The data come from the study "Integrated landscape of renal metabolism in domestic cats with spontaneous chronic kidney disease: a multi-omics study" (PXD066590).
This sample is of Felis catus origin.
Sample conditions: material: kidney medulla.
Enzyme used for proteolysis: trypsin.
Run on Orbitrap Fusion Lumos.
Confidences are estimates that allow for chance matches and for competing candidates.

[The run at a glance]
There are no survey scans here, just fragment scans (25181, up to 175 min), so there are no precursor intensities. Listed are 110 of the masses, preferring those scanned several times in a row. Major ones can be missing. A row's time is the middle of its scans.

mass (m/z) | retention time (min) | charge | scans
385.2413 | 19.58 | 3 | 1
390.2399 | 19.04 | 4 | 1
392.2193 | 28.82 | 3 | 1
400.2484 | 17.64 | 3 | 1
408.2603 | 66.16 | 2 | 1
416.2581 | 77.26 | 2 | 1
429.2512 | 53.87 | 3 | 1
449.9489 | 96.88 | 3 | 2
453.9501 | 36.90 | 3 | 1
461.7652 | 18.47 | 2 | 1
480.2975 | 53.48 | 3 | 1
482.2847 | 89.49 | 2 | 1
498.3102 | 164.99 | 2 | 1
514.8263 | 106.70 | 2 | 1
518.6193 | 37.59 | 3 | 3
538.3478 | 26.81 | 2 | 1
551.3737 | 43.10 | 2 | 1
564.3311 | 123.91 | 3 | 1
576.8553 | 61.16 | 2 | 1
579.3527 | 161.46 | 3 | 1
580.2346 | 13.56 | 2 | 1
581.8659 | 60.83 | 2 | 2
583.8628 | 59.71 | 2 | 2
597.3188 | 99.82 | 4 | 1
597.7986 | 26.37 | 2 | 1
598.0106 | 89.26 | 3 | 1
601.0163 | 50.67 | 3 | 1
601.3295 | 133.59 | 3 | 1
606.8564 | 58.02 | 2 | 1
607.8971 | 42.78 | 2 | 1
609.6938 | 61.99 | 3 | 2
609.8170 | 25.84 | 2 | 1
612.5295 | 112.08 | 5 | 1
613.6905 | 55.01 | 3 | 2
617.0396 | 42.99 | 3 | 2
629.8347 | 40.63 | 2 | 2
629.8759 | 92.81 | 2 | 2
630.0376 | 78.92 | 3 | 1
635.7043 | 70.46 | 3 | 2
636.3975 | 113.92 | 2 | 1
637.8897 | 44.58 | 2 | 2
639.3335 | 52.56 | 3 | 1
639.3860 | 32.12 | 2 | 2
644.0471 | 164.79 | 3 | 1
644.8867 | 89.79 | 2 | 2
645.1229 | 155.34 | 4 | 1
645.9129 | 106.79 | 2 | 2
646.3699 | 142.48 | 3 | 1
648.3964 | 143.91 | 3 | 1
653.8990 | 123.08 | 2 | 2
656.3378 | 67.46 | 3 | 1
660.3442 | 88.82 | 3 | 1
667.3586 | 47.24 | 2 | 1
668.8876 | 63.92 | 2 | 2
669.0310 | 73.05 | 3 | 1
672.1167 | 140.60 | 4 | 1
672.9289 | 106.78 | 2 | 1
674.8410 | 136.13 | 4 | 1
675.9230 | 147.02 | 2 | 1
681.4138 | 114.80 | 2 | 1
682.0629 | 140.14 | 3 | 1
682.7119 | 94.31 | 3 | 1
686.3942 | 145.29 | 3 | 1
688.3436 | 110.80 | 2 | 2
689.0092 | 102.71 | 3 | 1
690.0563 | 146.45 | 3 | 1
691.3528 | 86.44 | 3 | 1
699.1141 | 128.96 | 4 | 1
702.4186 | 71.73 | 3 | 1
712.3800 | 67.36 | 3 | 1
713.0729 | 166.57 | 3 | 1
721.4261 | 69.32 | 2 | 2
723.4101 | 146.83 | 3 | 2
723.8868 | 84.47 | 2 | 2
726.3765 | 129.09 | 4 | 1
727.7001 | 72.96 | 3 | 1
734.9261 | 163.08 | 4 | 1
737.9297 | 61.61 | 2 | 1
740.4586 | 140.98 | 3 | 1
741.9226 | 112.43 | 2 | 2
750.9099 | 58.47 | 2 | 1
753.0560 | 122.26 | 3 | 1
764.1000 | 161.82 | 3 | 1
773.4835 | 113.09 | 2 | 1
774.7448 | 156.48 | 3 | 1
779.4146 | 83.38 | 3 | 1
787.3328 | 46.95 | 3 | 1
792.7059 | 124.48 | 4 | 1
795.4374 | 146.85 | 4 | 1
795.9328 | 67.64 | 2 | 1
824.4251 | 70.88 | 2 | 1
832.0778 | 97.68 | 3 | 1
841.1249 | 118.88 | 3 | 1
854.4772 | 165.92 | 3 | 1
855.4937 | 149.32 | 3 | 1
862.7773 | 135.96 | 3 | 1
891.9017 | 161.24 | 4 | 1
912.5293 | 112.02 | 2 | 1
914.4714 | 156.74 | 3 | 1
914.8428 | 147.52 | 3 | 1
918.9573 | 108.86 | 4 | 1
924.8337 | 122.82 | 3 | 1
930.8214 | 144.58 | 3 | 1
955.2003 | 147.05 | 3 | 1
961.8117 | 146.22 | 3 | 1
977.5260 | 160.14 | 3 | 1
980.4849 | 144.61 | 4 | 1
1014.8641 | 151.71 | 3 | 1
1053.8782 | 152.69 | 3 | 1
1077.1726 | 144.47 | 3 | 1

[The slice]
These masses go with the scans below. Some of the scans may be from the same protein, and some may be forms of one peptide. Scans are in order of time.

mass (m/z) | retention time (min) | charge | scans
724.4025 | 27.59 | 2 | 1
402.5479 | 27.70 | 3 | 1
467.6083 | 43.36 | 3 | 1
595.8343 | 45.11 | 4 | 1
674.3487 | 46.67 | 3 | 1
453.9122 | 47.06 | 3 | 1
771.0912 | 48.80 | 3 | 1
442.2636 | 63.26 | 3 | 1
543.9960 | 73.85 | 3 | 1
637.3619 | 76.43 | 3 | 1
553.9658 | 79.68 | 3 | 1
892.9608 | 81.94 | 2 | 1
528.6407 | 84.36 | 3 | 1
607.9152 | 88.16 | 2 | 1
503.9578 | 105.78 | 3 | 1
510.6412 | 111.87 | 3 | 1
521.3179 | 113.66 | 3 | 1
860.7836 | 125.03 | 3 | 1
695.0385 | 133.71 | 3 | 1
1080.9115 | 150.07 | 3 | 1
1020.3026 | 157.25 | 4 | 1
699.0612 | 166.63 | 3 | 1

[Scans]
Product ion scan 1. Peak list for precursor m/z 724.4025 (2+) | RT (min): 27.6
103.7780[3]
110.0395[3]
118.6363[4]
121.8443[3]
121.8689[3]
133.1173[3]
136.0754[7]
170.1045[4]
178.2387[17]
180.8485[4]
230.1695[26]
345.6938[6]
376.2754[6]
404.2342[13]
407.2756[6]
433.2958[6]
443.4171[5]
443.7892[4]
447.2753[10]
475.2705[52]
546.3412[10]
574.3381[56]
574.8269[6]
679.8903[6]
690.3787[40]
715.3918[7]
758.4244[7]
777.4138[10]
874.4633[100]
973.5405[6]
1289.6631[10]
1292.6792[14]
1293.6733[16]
Possible peptides:
- (tmt)-SSAVPSPC(cam)GK(tmt) - 99%
Fragment matches:
376.2754 y1
433.2958 y2
690.3787 y4
777.4138 y5
874.4633 y6
973.5405 y7
404.2342 b2
475.2705 b3
574.3381 b4
758.4244 b6
447.2753 a3
546.3412 a4
715.3918 prec-H2O(2+)
230.1695 whole tag

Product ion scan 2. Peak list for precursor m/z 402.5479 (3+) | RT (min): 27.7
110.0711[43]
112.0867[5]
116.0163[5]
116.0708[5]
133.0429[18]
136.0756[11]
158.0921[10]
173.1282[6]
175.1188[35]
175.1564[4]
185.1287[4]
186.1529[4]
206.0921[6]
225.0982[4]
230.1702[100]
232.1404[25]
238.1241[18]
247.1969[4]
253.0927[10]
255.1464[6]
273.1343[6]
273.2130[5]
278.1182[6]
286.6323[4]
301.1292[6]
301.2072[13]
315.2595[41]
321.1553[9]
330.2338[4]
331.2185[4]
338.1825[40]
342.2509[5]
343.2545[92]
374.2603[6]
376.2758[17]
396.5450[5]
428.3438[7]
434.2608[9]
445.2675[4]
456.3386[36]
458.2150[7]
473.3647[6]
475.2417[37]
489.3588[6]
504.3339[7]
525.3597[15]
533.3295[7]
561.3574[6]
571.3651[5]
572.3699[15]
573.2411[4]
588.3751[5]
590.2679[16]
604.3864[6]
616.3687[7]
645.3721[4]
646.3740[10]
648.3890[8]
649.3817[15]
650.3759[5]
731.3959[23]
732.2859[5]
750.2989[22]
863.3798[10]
Possible peptides:
- (tmt)-LLC(cam)DHYR - 99%
Fragment matches:
175.1188 y1
338.1825 y2
475.2417 y3
238.1241 y3(2+)
590.2679 y4
750.2989 y5
863.3798 y6
343.2545 b1
456.3386 b2
616.3687 b3
731.3959 b4
158.0921 y1-NH3
321.1553 y2-NH3
458.2150 y3-NH3
573.2411 y4-NH3
286.6323 y4-H2O(2+)
732.2859 y5-H2O
315.2595 a1
428.3438 a2
588.3751 a3
396.5450 prec-H2O(3+)
225.0982 internal DH-CO
253.0927 internal DH
273.1343 internal HY-CO
301.1292 internal HY
110.0711 immonium H
112.0867 immonium R-NH3
133.0429 immonium C(cam)
136.0756 immonium Y
230.1702 whole tag

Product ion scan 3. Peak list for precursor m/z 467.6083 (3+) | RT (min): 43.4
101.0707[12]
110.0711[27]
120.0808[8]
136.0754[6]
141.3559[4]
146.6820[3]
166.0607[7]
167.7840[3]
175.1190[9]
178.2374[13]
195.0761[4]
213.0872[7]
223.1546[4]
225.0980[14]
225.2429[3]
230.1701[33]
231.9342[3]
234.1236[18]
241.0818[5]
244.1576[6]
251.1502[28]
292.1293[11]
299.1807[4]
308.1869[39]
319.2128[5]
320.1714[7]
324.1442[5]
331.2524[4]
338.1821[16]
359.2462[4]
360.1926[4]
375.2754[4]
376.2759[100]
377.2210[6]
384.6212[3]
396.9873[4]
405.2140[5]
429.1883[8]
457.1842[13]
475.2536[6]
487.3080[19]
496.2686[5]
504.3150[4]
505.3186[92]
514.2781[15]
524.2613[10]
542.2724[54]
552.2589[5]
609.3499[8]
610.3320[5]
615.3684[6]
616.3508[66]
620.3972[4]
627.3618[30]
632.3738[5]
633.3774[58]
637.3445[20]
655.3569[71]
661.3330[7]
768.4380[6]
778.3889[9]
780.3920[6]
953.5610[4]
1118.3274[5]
Possible peptides:
- IHSFGLIQEK(tmt) - 99%
Fragment matches:
376.2759 y1
505.3186 y2
633.3774 y3
251.1502 b2
338.1821 b3
542.2724 b5
655.3569 b6
768.4380 b7
359.2462 y1-NH3
487.3080 y2-H2O
244.1576 y2-H2O(2+)
615.3684 y3-H2O
616.3508 y3-NH3
308.1869 y3-H2O(2+)
320.1714 b3-H2O
234.1236 b4-H2O(2+)
524.2613 b5-H2O
637.3445 b6-H2O
223.1546 a2
514.2781 a5
627.3618 a6
225.0980 internal HS
292.1293 internal SFG
405.2140 internal SFGL
429.1883 internal HSFG
101.0707 immonium Q
110.0711 immonium H
120.0808 immonium F
230.1701 whole tag

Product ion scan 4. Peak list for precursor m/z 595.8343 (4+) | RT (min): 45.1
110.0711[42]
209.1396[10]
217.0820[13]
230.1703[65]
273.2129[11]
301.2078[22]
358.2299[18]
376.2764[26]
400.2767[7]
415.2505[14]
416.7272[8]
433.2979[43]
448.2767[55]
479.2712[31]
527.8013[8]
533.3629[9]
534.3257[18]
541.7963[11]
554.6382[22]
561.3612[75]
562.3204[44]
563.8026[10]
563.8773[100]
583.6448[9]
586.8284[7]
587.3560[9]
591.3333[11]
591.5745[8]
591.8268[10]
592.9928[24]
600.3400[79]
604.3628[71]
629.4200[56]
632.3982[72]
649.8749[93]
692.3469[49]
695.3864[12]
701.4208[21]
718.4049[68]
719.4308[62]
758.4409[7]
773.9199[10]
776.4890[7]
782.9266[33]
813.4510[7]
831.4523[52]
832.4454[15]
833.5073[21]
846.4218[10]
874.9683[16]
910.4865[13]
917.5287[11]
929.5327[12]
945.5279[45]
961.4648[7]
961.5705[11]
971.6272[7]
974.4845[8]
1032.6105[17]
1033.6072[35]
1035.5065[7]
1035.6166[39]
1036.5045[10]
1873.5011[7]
Possible peptides:
- (tmt)-AFLASPEHVNRPIN(deam)GNGK(tmt) - 80%
- (tmt)-AFLASPEHVN(deam)RPINGNGK(tmt) - 15%
Fragment matches for the leading candidate:
376.2764 y1
433.2979 y2
604.3628 y4
929.5327 y7
600.3400 y9(2+)
649.8749 y10(2+)
718.4049 y11(2+)
479.2712 y11(3+)
782.9266 y12(2+)
831.4523 y13(2+)
874.9683 y14(2+)
583.6448 y14(3+)
910.4865 y15(2+)
301.2078 b1
448.2767 b2
561.3612 b3
632.3982 b4
719.4308 b5
945.5279 b7
541.7963 b8(2+)
591.3333 b9(2+)
592.9928 b14(3+)
591.8268 y9-NH3(2+)
773.9199 y12-H2O(2+)
701.4208 b5-H2O
273.2129 a1
533.3629 a3
917.5287 a7
591.5745 prec-NH3(4+)
110.0711 immonium H
230.1703 whole tag

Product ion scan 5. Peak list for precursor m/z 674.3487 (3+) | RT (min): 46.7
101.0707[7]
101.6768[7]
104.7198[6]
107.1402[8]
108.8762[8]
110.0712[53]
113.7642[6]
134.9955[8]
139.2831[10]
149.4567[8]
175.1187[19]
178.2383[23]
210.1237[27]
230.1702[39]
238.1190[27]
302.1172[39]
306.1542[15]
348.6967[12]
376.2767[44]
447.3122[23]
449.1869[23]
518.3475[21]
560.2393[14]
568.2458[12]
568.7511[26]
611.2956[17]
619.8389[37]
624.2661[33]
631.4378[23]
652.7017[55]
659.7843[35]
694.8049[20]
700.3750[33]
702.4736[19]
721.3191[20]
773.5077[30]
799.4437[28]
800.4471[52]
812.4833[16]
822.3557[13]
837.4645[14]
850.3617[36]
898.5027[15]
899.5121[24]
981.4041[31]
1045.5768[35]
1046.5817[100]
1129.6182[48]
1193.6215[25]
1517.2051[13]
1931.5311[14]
Possible peptides:
- (tmt)-AC(cam)MEEMHQAAIAAK(tmt) isolated at M+2 - 99%
Fragment matches:
376.2767 y1
447.3122 y2
518.3475 y3
631.4378 y4
702.4736 y5
773.5077 y6
721.3191 b4
850.3617 b5
981.4041 b6
694.8049 b10(2+)
101.0707 immonium Q
110.0712 immonium H
230.1702 whole tag

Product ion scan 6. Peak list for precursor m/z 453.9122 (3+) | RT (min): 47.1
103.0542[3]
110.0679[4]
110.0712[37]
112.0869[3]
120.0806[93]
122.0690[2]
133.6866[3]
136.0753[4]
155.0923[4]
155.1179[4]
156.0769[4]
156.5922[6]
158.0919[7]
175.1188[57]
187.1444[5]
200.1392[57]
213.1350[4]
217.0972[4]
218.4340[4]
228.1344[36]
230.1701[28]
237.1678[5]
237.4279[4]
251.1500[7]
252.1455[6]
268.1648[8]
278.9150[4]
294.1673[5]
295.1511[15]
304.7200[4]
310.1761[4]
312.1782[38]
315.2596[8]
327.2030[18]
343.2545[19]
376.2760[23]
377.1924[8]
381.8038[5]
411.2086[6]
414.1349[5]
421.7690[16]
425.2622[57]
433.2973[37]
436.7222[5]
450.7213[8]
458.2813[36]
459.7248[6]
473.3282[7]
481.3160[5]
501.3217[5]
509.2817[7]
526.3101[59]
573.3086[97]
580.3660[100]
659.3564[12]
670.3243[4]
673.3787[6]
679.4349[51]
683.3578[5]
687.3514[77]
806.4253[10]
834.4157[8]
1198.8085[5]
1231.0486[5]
Possible peptides:
- (tmt)-LDDNFTIHR - 99%
Fragment matches:
175.1188 y1
312.1782 y2
156.5922 y2(2+)
425.2622 y3
213.1350 y3(2+)
526.3101 y4
673.3787 y5
343.2545 b1
458.2813 b2
573.3086 b3
687.3514 b4
834.4157 b5
158.0919 y1-NH3
294.1673 y2-H2O
295.1511 y2-NH3
509.2817 y4-NH3
670.3243 b4-NH3
315.2596 a1
659.3564 a4
806.4253 a5
251.1500 internal IH
110.0712 immonium H
112.0869 immonium R-NH3
120.0806 immonium F
230.1701 whole tag

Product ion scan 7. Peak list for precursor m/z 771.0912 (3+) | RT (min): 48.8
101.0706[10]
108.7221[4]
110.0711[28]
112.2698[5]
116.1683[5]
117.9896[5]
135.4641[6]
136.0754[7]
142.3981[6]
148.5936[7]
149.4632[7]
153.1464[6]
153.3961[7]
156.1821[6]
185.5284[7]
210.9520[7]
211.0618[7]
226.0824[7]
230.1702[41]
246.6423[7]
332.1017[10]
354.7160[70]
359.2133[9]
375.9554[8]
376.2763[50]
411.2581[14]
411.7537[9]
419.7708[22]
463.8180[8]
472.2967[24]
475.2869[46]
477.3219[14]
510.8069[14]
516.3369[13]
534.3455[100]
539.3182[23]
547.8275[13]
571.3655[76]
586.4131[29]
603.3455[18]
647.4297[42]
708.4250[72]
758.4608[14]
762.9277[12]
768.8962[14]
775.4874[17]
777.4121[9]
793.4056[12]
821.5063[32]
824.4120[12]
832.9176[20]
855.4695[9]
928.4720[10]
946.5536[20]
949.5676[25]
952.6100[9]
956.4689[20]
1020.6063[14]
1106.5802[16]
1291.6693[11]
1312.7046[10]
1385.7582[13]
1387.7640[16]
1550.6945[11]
Possible peptides:
- (tmt)-EIVHIQAGQC(cam)GNQIGTK(tmt) - 99%
Fragment matches:
376.2763 y1
477.3219 y2
534.3455 y3
647.4297 y4
775.4874 y5
946.5536 y7
1106.5802 y8
1291.6693 y10
359.2133 b1
472.2967 b2
571.3655 b3
708.4250 b4
354.7160 b4(2+)
821.5063 b5
411.2581 b5(2+)
949.5676 b6
475.2869 b6(2+)
1020.6063 b7
510.8069 b7(2+)
539.3182 b8(2+)
603.3455 b9(2+)
768.8962 b12(2+)
832.9176 b13(2+)
516.3369 y3-H2O
758.4608 y5-NH3
824.4120 b13-NH3(2+)
332.1017 internal C(cam)GN
101.0706 immonium Q
110.0711 immonium H
230.1702 whole tag

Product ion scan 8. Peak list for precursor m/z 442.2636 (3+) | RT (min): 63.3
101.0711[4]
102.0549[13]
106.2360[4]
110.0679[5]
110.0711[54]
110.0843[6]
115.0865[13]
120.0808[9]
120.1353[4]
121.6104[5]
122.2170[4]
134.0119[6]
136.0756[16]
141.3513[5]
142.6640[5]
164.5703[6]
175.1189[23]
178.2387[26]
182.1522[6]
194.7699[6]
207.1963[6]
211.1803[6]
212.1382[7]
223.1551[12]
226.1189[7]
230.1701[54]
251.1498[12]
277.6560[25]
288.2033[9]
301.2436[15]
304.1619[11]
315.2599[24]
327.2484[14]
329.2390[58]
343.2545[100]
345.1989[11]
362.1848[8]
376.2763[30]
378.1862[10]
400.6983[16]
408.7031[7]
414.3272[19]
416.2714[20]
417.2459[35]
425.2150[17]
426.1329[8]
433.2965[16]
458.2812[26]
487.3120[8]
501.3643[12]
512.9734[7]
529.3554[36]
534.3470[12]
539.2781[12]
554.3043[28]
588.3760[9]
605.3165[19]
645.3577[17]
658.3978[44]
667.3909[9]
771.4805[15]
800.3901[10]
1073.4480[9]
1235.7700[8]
Possible peptides:
- (tmt)-VSLELHIER - 99%
Fragment matches:
175.1189 y1
304.1619 y2
417.2459 y3
554.3043 y4
277.6560 y4(2+)
667.3909 y5
329.2390 b1
416.2714 b2
529.3554 b3
658.3978 b4
771.4805 b5
301.2436 a1
501.3643 a3
102.0549 immonium E
110.0711 immonium H
230.1701 whole tag

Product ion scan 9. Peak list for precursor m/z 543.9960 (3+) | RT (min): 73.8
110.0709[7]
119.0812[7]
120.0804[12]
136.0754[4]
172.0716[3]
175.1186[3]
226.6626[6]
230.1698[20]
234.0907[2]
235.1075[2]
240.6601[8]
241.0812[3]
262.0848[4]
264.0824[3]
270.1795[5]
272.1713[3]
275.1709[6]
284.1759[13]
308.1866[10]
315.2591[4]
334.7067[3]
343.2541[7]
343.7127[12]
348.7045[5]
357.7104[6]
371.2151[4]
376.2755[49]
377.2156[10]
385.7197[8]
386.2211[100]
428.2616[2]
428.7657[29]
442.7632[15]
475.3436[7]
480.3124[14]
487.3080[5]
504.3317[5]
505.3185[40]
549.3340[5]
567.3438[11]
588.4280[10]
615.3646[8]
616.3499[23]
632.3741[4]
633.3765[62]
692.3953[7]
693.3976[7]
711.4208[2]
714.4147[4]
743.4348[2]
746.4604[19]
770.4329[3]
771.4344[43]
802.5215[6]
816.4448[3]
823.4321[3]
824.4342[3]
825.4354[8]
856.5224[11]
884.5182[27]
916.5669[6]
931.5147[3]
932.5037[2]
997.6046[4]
Compared with scan 3, this peptide measures about 229.16 Da heavier. The peaks in common include scan 3's y1, y2 and y3. Shifted by that mass: that scan's b2 to 480.3124, b3 to 567.3438, b5 to 771.4344, b6 to 884.5182, b7 to 997.6046.
Possible peptides:
- (tmt)-IHSFGLIQEK(tmt) - 99%
Fragment matches:
376.2755 y1
505.3185 y2
633.3765 y3
746.4604 y4
916.5669 y6
343.2541 b1
480.3124 b2
240.6601 b2(2+)
567.3438 b3
284.1759 b3(2+)
714.4147 b4
357.7104 b4(2+)
771.4344 b5
386.2211 b5(2+)
884.5182 b6
442.7632 b6(2+)
997.6046 b7
487.3080 y2-H2O
615.3646 y3-H2O
616.3499 y3-NH3
308.1866 y3-H2O(2+)
549.3340 b3-H2O
275.1709 b3-H2O(2+)
348.7045 b4-H2O(2+)
377.2156 b5-H2O(2+)
315.2591 a1
743.4348 a5
856.5224 a6
235.1075 internal SF
110.0709 immonium H
120.0804 immonium F
230.1698 whole tag

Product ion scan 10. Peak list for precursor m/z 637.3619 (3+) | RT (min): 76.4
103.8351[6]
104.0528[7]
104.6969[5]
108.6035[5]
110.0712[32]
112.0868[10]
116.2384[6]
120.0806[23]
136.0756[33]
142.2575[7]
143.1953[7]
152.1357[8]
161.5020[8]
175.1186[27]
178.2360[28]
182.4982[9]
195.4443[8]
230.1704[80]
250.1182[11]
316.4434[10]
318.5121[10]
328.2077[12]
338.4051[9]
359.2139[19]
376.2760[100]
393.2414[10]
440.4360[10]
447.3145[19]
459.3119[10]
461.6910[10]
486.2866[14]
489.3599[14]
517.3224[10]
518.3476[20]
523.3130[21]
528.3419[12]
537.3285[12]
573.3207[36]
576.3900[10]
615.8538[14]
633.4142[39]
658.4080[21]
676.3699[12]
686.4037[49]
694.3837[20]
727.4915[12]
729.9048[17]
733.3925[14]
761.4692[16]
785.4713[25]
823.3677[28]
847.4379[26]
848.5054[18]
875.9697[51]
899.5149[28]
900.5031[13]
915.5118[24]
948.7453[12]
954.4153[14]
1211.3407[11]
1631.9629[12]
Possible peptides:
- (tmt)-GAQSIVNYSQGSLK(tmt) - 99%
Fragment matches:
376.2760 y1
489.3599 y2
576.3900 y3
633.4142 y4
761.4692 y5
848.5054 y6
486.2866 b3
573.3207 b4
686.4037 b5
785.4713 b6
899.5149 b7
658.4080 a5
136.0756 immonium Y
230.1704 whole tag

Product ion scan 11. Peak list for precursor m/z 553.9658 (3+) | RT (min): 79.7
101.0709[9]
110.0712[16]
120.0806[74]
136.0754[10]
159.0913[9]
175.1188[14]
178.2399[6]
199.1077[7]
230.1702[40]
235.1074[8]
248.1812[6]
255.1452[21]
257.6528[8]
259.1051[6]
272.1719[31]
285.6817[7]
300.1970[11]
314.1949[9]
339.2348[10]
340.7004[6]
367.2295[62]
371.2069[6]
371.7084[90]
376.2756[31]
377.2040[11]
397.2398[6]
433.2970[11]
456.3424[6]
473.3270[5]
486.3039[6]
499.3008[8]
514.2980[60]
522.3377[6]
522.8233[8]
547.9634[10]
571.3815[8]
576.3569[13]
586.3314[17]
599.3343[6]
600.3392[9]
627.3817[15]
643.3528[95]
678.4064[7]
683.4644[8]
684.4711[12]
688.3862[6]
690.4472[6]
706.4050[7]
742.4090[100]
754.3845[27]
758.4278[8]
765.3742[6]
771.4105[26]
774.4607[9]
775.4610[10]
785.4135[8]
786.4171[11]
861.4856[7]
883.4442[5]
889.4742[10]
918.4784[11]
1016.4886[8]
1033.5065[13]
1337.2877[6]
Possible peptides:
- (tmt)-HFLDFQGSNIPR - 99%
Fragment matches:
175.1188 y1
272.1719 y2
499.3008 y4
586.3314 y5
643.3528 y6
771.4105 y7
918.4784 y8
1033.5065 y9
367.2295 b1
514.2980 b2
257.6528 b2(2+)
627.3817 b3
314.1949 b3(2+)
742.4090 b4
371.7084 b4(2+)
889.4742 b5
255.1452 y2-NH3
754.3845 y7-NH3
377.2040 y7-H2O(2+)
1016.4886 y9-NH3
339.2348 a1
486.3039 a2
861.4856 a5
547.9634 prec-H2O(3+)
259.1051 internal GSN
101.0709 immonium Q
110.0712 immonium H
120.0806 immonium F
230.1702 whole tag

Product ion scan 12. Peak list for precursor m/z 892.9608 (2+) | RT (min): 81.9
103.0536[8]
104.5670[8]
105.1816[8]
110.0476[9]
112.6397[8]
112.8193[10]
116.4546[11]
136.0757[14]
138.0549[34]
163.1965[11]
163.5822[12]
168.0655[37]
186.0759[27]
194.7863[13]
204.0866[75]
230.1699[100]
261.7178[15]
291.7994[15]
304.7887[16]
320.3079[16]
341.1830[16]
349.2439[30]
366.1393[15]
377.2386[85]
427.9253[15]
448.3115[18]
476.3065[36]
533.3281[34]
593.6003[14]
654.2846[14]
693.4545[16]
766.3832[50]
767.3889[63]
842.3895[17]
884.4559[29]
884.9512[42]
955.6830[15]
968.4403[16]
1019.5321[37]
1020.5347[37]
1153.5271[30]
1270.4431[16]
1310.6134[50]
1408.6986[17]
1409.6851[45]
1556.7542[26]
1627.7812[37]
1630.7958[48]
Possible peptides:
- (tmt)-FVGVNASDVNYSAGR - 90%
Fragment matches:
766.3832 y7
968.4403 y9
1153.5271 y11
377.2386 b1
476.3065 b2
533.3281 b3
1019.5321 b8
349.2439 a1
448.3115 a2
136.0757 immonium Y
230.1699 whole tag
1020.5347 b8 M+1

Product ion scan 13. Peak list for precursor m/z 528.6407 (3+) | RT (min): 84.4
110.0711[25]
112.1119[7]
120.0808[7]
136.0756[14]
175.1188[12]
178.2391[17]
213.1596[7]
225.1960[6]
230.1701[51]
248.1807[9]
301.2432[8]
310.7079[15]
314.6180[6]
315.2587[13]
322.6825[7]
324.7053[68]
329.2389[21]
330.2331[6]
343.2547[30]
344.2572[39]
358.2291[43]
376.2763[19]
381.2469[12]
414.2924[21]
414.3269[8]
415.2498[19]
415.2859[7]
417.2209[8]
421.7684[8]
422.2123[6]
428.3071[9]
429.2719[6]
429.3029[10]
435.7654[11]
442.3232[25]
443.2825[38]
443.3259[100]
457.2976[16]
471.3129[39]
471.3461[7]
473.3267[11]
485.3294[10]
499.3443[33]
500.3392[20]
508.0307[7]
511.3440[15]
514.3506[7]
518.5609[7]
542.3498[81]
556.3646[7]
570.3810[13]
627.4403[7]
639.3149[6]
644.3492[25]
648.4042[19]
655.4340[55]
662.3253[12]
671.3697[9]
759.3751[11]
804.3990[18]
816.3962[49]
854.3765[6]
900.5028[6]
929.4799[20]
Possible peptides:
- (tmt)-QLAIIGDNINQR - 99%
Fragment matches:
175.1188 y1
417.2209 y3
644.3492 y5
759.3751 y6
816.3962 y7
929.4799 y8
358.2291 b1
471.3129 b2
542.3498 b3
655.4340 b4
330.2331 a1
514.3506 a3
627.4403 a4
230.1701 whole tag

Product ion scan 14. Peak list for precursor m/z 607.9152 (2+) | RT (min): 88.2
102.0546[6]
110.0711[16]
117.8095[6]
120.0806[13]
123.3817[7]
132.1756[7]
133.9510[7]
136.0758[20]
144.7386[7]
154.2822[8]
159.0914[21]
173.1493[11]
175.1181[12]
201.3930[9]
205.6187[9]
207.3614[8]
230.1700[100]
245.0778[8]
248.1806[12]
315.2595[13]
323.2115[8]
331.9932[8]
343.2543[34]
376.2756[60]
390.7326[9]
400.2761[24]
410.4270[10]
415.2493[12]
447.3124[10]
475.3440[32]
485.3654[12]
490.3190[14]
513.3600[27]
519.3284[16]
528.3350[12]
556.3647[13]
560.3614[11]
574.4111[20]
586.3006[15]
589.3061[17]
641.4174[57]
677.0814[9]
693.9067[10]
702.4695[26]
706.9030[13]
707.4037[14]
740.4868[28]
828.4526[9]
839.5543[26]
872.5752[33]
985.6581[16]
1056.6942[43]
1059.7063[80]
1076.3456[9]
Possible peptides:
- (tmt)-LGLQVVK(tmt) - 99%
Fragment matches:
376.2756 y1
475.3440 y2
574.4111 y3
702.4695 y4
872.5752 y6
343.2543 b1
400.2761 b2
513.3600 b3
641.4174 b4
740.4868 b5
839.5543 b6
315.2595 a1
485.3654 a3
230.1700 whole tag

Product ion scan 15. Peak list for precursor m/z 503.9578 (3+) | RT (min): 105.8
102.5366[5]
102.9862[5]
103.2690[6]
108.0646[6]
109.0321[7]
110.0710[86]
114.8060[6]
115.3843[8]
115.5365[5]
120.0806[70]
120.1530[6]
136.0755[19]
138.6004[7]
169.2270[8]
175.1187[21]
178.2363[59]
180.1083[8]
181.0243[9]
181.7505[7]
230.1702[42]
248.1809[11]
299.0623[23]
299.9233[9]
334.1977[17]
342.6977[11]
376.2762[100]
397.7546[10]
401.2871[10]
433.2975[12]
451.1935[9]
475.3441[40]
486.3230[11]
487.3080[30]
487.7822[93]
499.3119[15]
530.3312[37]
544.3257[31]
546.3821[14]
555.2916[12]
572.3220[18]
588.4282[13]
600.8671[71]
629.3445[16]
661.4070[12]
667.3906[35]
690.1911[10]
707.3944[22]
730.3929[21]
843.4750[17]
Possible peptides:
- (tmt)-NLN(deam)GTLHELLR - 90%
- (tmt)-N(deam)LNGTLHELLR - 5%
Fragment matches for the leading candidate:
175.1187 y1
401.2871 y3
530.3312 y4
667.3906 y5
334.1977 y5(2+)
572.3220 b3
629.3445 b4
730.3929 b5
843.4750 b6
555.2916 b8(2+)
544.3257 a3
110.0710 immonium H
230.1702 whole tag

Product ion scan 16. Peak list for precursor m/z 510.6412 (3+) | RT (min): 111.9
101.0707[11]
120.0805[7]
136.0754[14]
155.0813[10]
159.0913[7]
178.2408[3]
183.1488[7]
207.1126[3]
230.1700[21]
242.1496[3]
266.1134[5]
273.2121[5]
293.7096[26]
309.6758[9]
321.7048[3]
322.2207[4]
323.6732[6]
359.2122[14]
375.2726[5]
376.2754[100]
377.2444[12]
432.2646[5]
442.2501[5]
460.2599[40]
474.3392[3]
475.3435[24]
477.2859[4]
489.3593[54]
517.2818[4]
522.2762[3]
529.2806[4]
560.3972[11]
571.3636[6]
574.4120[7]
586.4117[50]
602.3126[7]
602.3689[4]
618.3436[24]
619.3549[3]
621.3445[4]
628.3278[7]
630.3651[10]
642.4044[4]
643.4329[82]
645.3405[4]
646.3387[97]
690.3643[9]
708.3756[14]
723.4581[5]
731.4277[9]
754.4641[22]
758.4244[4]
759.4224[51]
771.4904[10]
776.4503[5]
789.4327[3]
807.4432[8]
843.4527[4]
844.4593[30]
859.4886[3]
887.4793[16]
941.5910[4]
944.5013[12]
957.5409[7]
Possible peptides:
- (tmt)-ETWLQGPLK(tmt) - 99%
Fragment matches:
376.2754 y1
489.3593 y2
586.4117 y3
293.7096 y3(2+)
643.4329 y4
322.2207 y4(2+)
771.4904 y5
359.2122 b1
460.2599 b2
646.3387 b3
759.4224 b4
887.4793 b5
944.5013 b6
754.4641 y5-NH3
442.2501 b2-H2O
628.3278 b3-H2O
432.2646 a2
618.3436 a3
731.4277 a4
859.4886 a5
155.0813 internal GP
242.1496 internal LQ
101.0707 immonium Q
159.0913 immonium W
230.1700 whole tag

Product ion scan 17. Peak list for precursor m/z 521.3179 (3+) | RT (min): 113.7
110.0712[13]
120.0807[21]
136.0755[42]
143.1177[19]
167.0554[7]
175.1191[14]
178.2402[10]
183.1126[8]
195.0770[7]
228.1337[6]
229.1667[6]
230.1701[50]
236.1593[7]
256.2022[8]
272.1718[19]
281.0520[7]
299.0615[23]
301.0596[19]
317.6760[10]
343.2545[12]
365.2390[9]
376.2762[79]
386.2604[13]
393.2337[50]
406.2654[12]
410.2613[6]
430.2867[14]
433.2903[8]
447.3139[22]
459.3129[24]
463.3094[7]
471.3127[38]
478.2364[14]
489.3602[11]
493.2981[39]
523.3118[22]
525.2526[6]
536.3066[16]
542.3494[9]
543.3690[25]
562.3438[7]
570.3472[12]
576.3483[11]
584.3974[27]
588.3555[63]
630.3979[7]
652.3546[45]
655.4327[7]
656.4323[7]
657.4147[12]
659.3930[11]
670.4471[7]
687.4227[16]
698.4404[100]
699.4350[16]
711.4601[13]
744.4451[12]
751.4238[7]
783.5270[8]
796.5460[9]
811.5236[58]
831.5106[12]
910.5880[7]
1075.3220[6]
Possible peptides:
- (tmt)-LQLNLVEM(ox)K(tmt) - 99%
Fragment matches:
376.2762 y1
523.3118 y2
652.3546 y3
751.4238 y4
343.2545 b1
471.3127 b2
584.3974 b3
698.4404 b4
811.5236 b5
910.5880 b6
459.3129 y2-CH4SO
588.3555 y3-CH4SO
317.6760 y3-H2O(2+)
687.4227 y4-CH4SO
670.4471 a4
783.5270 a5
230.1701 whole tag

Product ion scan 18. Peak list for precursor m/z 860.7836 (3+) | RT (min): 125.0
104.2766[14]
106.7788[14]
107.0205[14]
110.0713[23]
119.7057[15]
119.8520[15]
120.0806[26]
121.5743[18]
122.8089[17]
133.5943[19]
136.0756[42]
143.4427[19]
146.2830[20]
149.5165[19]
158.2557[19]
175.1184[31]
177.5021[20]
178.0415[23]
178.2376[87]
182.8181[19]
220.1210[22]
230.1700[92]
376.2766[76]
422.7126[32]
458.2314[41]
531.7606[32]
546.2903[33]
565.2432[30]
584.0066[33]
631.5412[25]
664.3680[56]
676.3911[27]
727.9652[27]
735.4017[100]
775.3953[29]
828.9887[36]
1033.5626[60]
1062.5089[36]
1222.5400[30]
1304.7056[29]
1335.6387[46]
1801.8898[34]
Possible peptides:
- (tmt)-GMQTQSAEC(cam)LVIGQIAC(cam)QK(tmt) - 99%
Fragment matches:
376.2766 y1
664.3680 y3
735.4017 y4
1033.5626 y7
546.2903 b3
775.3953 b5
1062.5089 b8
1222.5400 b9
1335.6387 b10
230.1700 whole tag

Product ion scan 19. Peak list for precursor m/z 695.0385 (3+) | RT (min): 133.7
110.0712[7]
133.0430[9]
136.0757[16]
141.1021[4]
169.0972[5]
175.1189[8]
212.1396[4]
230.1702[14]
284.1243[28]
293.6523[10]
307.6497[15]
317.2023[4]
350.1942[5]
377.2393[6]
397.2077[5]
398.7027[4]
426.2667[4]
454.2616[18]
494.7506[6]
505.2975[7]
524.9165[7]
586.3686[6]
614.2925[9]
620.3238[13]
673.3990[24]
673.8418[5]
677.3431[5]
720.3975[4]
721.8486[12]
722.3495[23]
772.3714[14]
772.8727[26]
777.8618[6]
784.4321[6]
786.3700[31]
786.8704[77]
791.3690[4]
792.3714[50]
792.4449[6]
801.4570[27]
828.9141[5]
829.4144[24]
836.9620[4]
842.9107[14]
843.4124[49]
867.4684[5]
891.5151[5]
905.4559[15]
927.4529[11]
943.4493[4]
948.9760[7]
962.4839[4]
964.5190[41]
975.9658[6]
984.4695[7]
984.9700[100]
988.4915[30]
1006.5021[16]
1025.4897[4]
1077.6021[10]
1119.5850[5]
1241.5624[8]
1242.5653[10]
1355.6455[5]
Possible peptides:
- (tmt)-FQDGDLTLYQSNAILR - 99%
Fragment matches:
175.1189 y1
586.3686 y5
673.3990 y6
801.4570 y7
964.5190 y8
1077.6021 y9
377.2393 b1
505.2975 b2
620.3238 b3
677.3431 b4
792.3714 b5
905.4559 b6
1006.5021 b7
1119.5850 b8
784.4321 y7-NH3
988.4915 b7-H2O
136.0757 immonium Y
230.1702 whole tag

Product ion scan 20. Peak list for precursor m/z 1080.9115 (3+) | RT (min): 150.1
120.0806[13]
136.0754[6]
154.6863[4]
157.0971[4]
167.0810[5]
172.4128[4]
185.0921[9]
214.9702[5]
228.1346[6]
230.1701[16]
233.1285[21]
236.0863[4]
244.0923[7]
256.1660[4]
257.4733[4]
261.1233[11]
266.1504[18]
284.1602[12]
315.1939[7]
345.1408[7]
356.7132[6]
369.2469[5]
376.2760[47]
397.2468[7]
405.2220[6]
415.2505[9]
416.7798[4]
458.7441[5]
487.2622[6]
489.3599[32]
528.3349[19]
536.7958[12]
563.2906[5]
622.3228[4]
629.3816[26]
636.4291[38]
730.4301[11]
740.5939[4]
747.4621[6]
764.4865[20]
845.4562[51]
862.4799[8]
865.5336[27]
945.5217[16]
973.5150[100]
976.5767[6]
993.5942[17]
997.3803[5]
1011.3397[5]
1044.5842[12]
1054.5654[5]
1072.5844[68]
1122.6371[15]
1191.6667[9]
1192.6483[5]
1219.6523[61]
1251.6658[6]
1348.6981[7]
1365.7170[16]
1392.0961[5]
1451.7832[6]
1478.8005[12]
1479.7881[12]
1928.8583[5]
Possible peptides:
- (tmt)-GQLTTDQVFPYPSVLNEEQTQFLK(tmt) - 99%
Fragment matches:
376.2760 y1
489.3599 y2
636.4291 y3
764.4865 y4
865.5336 y5
993.5942 y6
1122.6371 y7
1365.7170 y9
1478.8005 y10
415.2505 b2
528.3349 b3
629.3816 b4
730.4301 b5
845.4562 b6
973.5150 b7
1072.5844 b8
1219.6523 b9
747.4621 y4-NH3
1348.6981 y9-NH3
1054.5654 b8-H2O
945.5217 a7
1044.5842 a8
157.0971 internal PS-CO
167.0810 internal PS-H2O
185.0921 internal PS
228.1346 internal QV
233.1285 internal PY-CO
244.0923 internal DQ
261.1233 internal PY
266.1504 internal PSV-H2O
284.1602 internal PSV
345.1408 internal TDQ
397.2468 internal PSVL
120.0806 immonium F
136.0754 immonium Y
230.1701 whole tag

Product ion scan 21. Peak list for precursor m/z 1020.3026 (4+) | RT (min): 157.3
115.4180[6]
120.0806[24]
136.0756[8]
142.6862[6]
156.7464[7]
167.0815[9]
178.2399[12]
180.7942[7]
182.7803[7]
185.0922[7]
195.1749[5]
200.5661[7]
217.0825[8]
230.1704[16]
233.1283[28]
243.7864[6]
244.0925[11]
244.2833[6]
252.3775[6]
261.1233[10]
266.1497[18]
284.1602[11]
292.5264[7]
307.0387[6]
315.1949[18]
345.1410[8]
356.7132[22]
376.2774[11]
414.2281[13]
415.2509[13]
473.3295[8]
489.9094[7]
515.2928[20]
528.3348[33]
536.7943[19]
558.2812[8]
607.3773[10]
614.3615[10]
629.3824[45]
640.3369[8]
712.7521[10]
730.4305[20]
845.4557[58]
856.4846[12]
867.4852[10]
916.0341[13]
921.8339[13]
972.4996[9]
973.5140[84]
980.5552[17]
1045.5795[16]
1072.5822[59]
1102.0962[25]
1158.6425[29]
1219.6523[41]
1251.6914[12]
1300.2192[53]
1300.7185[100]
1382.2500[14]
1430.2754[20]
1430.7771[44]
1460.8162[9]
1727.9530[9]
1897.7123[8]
Compared with scan 20, the neutral mass is about 837.47 Da heavier. The peaks in common include that scan's b2, b3, b4, b5, b6, b7, b8 and b9.
Possible peptides:
- (tmt)-GQLTTDQVFPYPSVLNEEQTQFLK(tmt)ELVGPVSR - 99%
Fragment matches:
515.2928 y5
614.3615 y6
856.4846 y8
607.3773 y9(2+)
916.0341 y14(2+)
980.5552 y15(2+)
1102.0962 y17(2+)
1158.6425 y18(2+)
1251.6914 y20(2+)
1300.2192 y21(2+)
1430.2754 y23(2+)
415.2509 b2
528.3348 b3
629.3824 b4
730.4305 b5
845.4557 b6
973.5140 b7
1072.5822 b8
1219.6523 b9
167.0815 internal PS-H2O
185.0922 internal PS
217.0825 internal TD
233.1283 internal PY-CO
244.0925 internal DQ
261.1233 internal PY
266.1497 internal PSV-H2O
284.1602 internal PSV
345.1410 internal TDQ
120.0806 immonium F
136.0756 immonium Y
230.1704 whole tag
1300.7185 y21(2+) M+1
1430.7771 y23(2+) M+1

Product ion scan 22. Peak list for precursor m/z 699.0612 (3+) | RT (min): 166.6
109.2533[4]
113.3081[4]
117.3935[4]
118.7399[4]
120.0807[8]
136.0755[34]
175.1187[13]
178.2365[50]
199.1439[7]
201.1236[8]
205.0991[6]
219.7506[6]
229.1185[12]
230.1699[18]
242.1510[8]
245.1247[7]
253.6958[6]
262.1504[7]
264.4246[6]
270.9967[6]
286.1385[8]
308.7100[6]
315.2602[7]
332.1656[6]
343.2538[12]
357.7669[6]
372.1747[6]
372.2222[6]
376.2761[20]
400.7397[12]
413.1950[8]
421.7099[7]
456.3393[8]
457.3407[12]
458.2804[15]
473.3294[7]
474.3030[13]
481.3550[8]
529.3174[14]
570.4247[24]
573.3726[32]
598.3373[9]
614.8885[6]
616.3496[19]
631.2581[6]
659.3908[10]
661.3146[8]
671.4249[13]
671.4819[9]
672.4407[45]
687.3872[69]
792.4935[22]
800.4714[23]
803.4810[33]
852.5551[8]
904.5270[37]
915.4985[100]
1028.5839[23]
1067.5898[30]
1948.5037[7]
Possible peptides:
- (tmt)-LADSAIDLYTMVVVLSR - 98%
Fragment matches:
175.1187 y1
262.1504 y2
474.3030 y4
573.3726 y5
672.4407 y6
803.4810 y7
904.5270 y8
1067.5898 y9
343.2538 b1
529.3174 b3
616.3496 b4
687.3872 b5
800.4714 b6
915.4985 b7
1028.5839 b8
245.1247 y2-NH3
598.3373 b4-H2O
315.2602 a1
659.3908 a5
199.1439 internal VV
201.1236 internal LS
229.1185 internal ID
332.1656 internal TMV
136.0755 immonium Y
230.1699 whole tag

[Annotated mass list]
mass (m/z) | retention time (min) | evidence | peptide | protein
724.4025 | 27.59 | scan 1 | (tmt)-SSAVPSPC(cam)GK(tmt) | ACADVL
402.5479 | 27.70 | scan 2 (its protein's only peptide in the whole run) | (tmt)-LLC(cam)DHYR | AIMP2 (rests on one peptide)
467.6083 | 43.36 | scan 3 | IHSFGLIQEK(tmt) | ACADVL
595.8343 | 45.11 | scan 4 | (tmt)-AFLASPEHVNRPIN(deam)GNGK(tmt) (site uncertain) | GSTP1
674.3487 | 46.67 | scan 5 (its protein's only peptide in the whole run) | (tmt)-AC(cam)MEEMHQAAIAAK(tmt) isolated at M+2 | NUP85 (rests on one peptide)
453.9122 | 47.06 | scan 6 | (tmt)-LDDNFTIHR | VWA5A
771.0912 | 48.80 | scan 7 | (tmt)-EIVHIQAGQC(cam)GNQIGTK(tmt) | a variant or close relative of TUBB4B
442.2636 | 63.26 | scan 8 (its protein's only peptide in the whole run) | (tmt)-VSLELHIER | NUP85 (rests on one peptide)
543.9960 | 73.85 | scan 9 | (tmt)-IHSFGLIQEK(tmt) | ACADVL
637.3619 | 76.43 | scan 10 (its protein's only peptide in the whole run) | (tmt)-GAQSIVNYSQGSLK(tmt) | Enoyl reductase (ER) domain-containing protein (A0ABI7WMG4) (rests on one peptide)
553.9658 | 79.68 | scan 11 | (tmt)-HFLDFQGSNIPR | ZADH2
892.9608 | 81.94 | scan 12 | (tmt)-FVGVNASDVNYSAGR | ZADH2
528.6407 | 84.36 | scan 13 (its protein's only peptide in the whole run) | (tmt)-QLAIIGDNINQR | BAK1 (rests on one peptide)
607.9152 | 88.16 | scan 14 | (tmt)-LGLQVVK(tmt) | DDAH1
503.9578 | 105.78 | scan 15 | (tmt)-NLN(deam)GTLHELLR (site uncertain) | ALDH18A1
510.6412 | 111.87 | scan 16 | (tmt)-ETWLQGPLK(tmt) | GSTP1
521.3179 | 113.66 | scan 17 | (tmt)-LQLNLVEM(ox)K(tmt) | DDAH1
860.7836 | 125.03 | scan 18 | (tmt)-GMQTQSAEC(cam)LVIGQIAC(cam)QK(tmt) | EEFSEC
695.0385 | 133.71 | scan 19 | (tmt)-FQDGDLTLYQSNAILR | GSTP1
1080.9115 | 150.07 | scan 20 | (tmt)-GQLTTDQVFPYPSVLNEEQTQFLK(tmt) | ACADVL
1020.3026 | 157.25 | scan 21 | (tmt)-GQLTTDQVFPYPSVLNEEQTQFLK(tmt)ELVGPVSR | ACADVL
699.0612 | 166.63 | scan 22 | (tmt)-LADSAIDLYTMVVVLSR | ACADVL

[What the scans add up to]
- Scans 1, 3, 9, 20, 21 and 22: 5 peptides of Very long-chain specific acyl-CoA dehydrogenase, mitochondrial (ACADVL, A0ABI7XMS7). These scans cover residues 80-111, 230-239, 373-382 and 568-584 of its 655 residues.
- Scans 4, 16 and 19: 3 peptides of glutathione transferase (GSTP1, A0ABI7Z468). These scans cover residues 265-273, 284-299 and 420-437 of its 438 residues.
- Scans 5 and 8: 2 peptides of Nuclear pore complex protein Nup85 (NUP85, A0ABI8AJQ3). These scans cover residues 111-124 and 433-441 of its 655 residues.
- Scans 11 and 12: 2 peptides of Enoyl reductase (ER) domain-containing protein (ZADH2, A0ABI7X6C7). These scans cover residues 20-31 and 71-85 of its 377 residues.
- Scans 14 and 17: 2 peptides of Dimethylargininase (DDAH1, A0ABI7YPM5). These scans cover residues 58-64 and 112-120 of its 374 residues.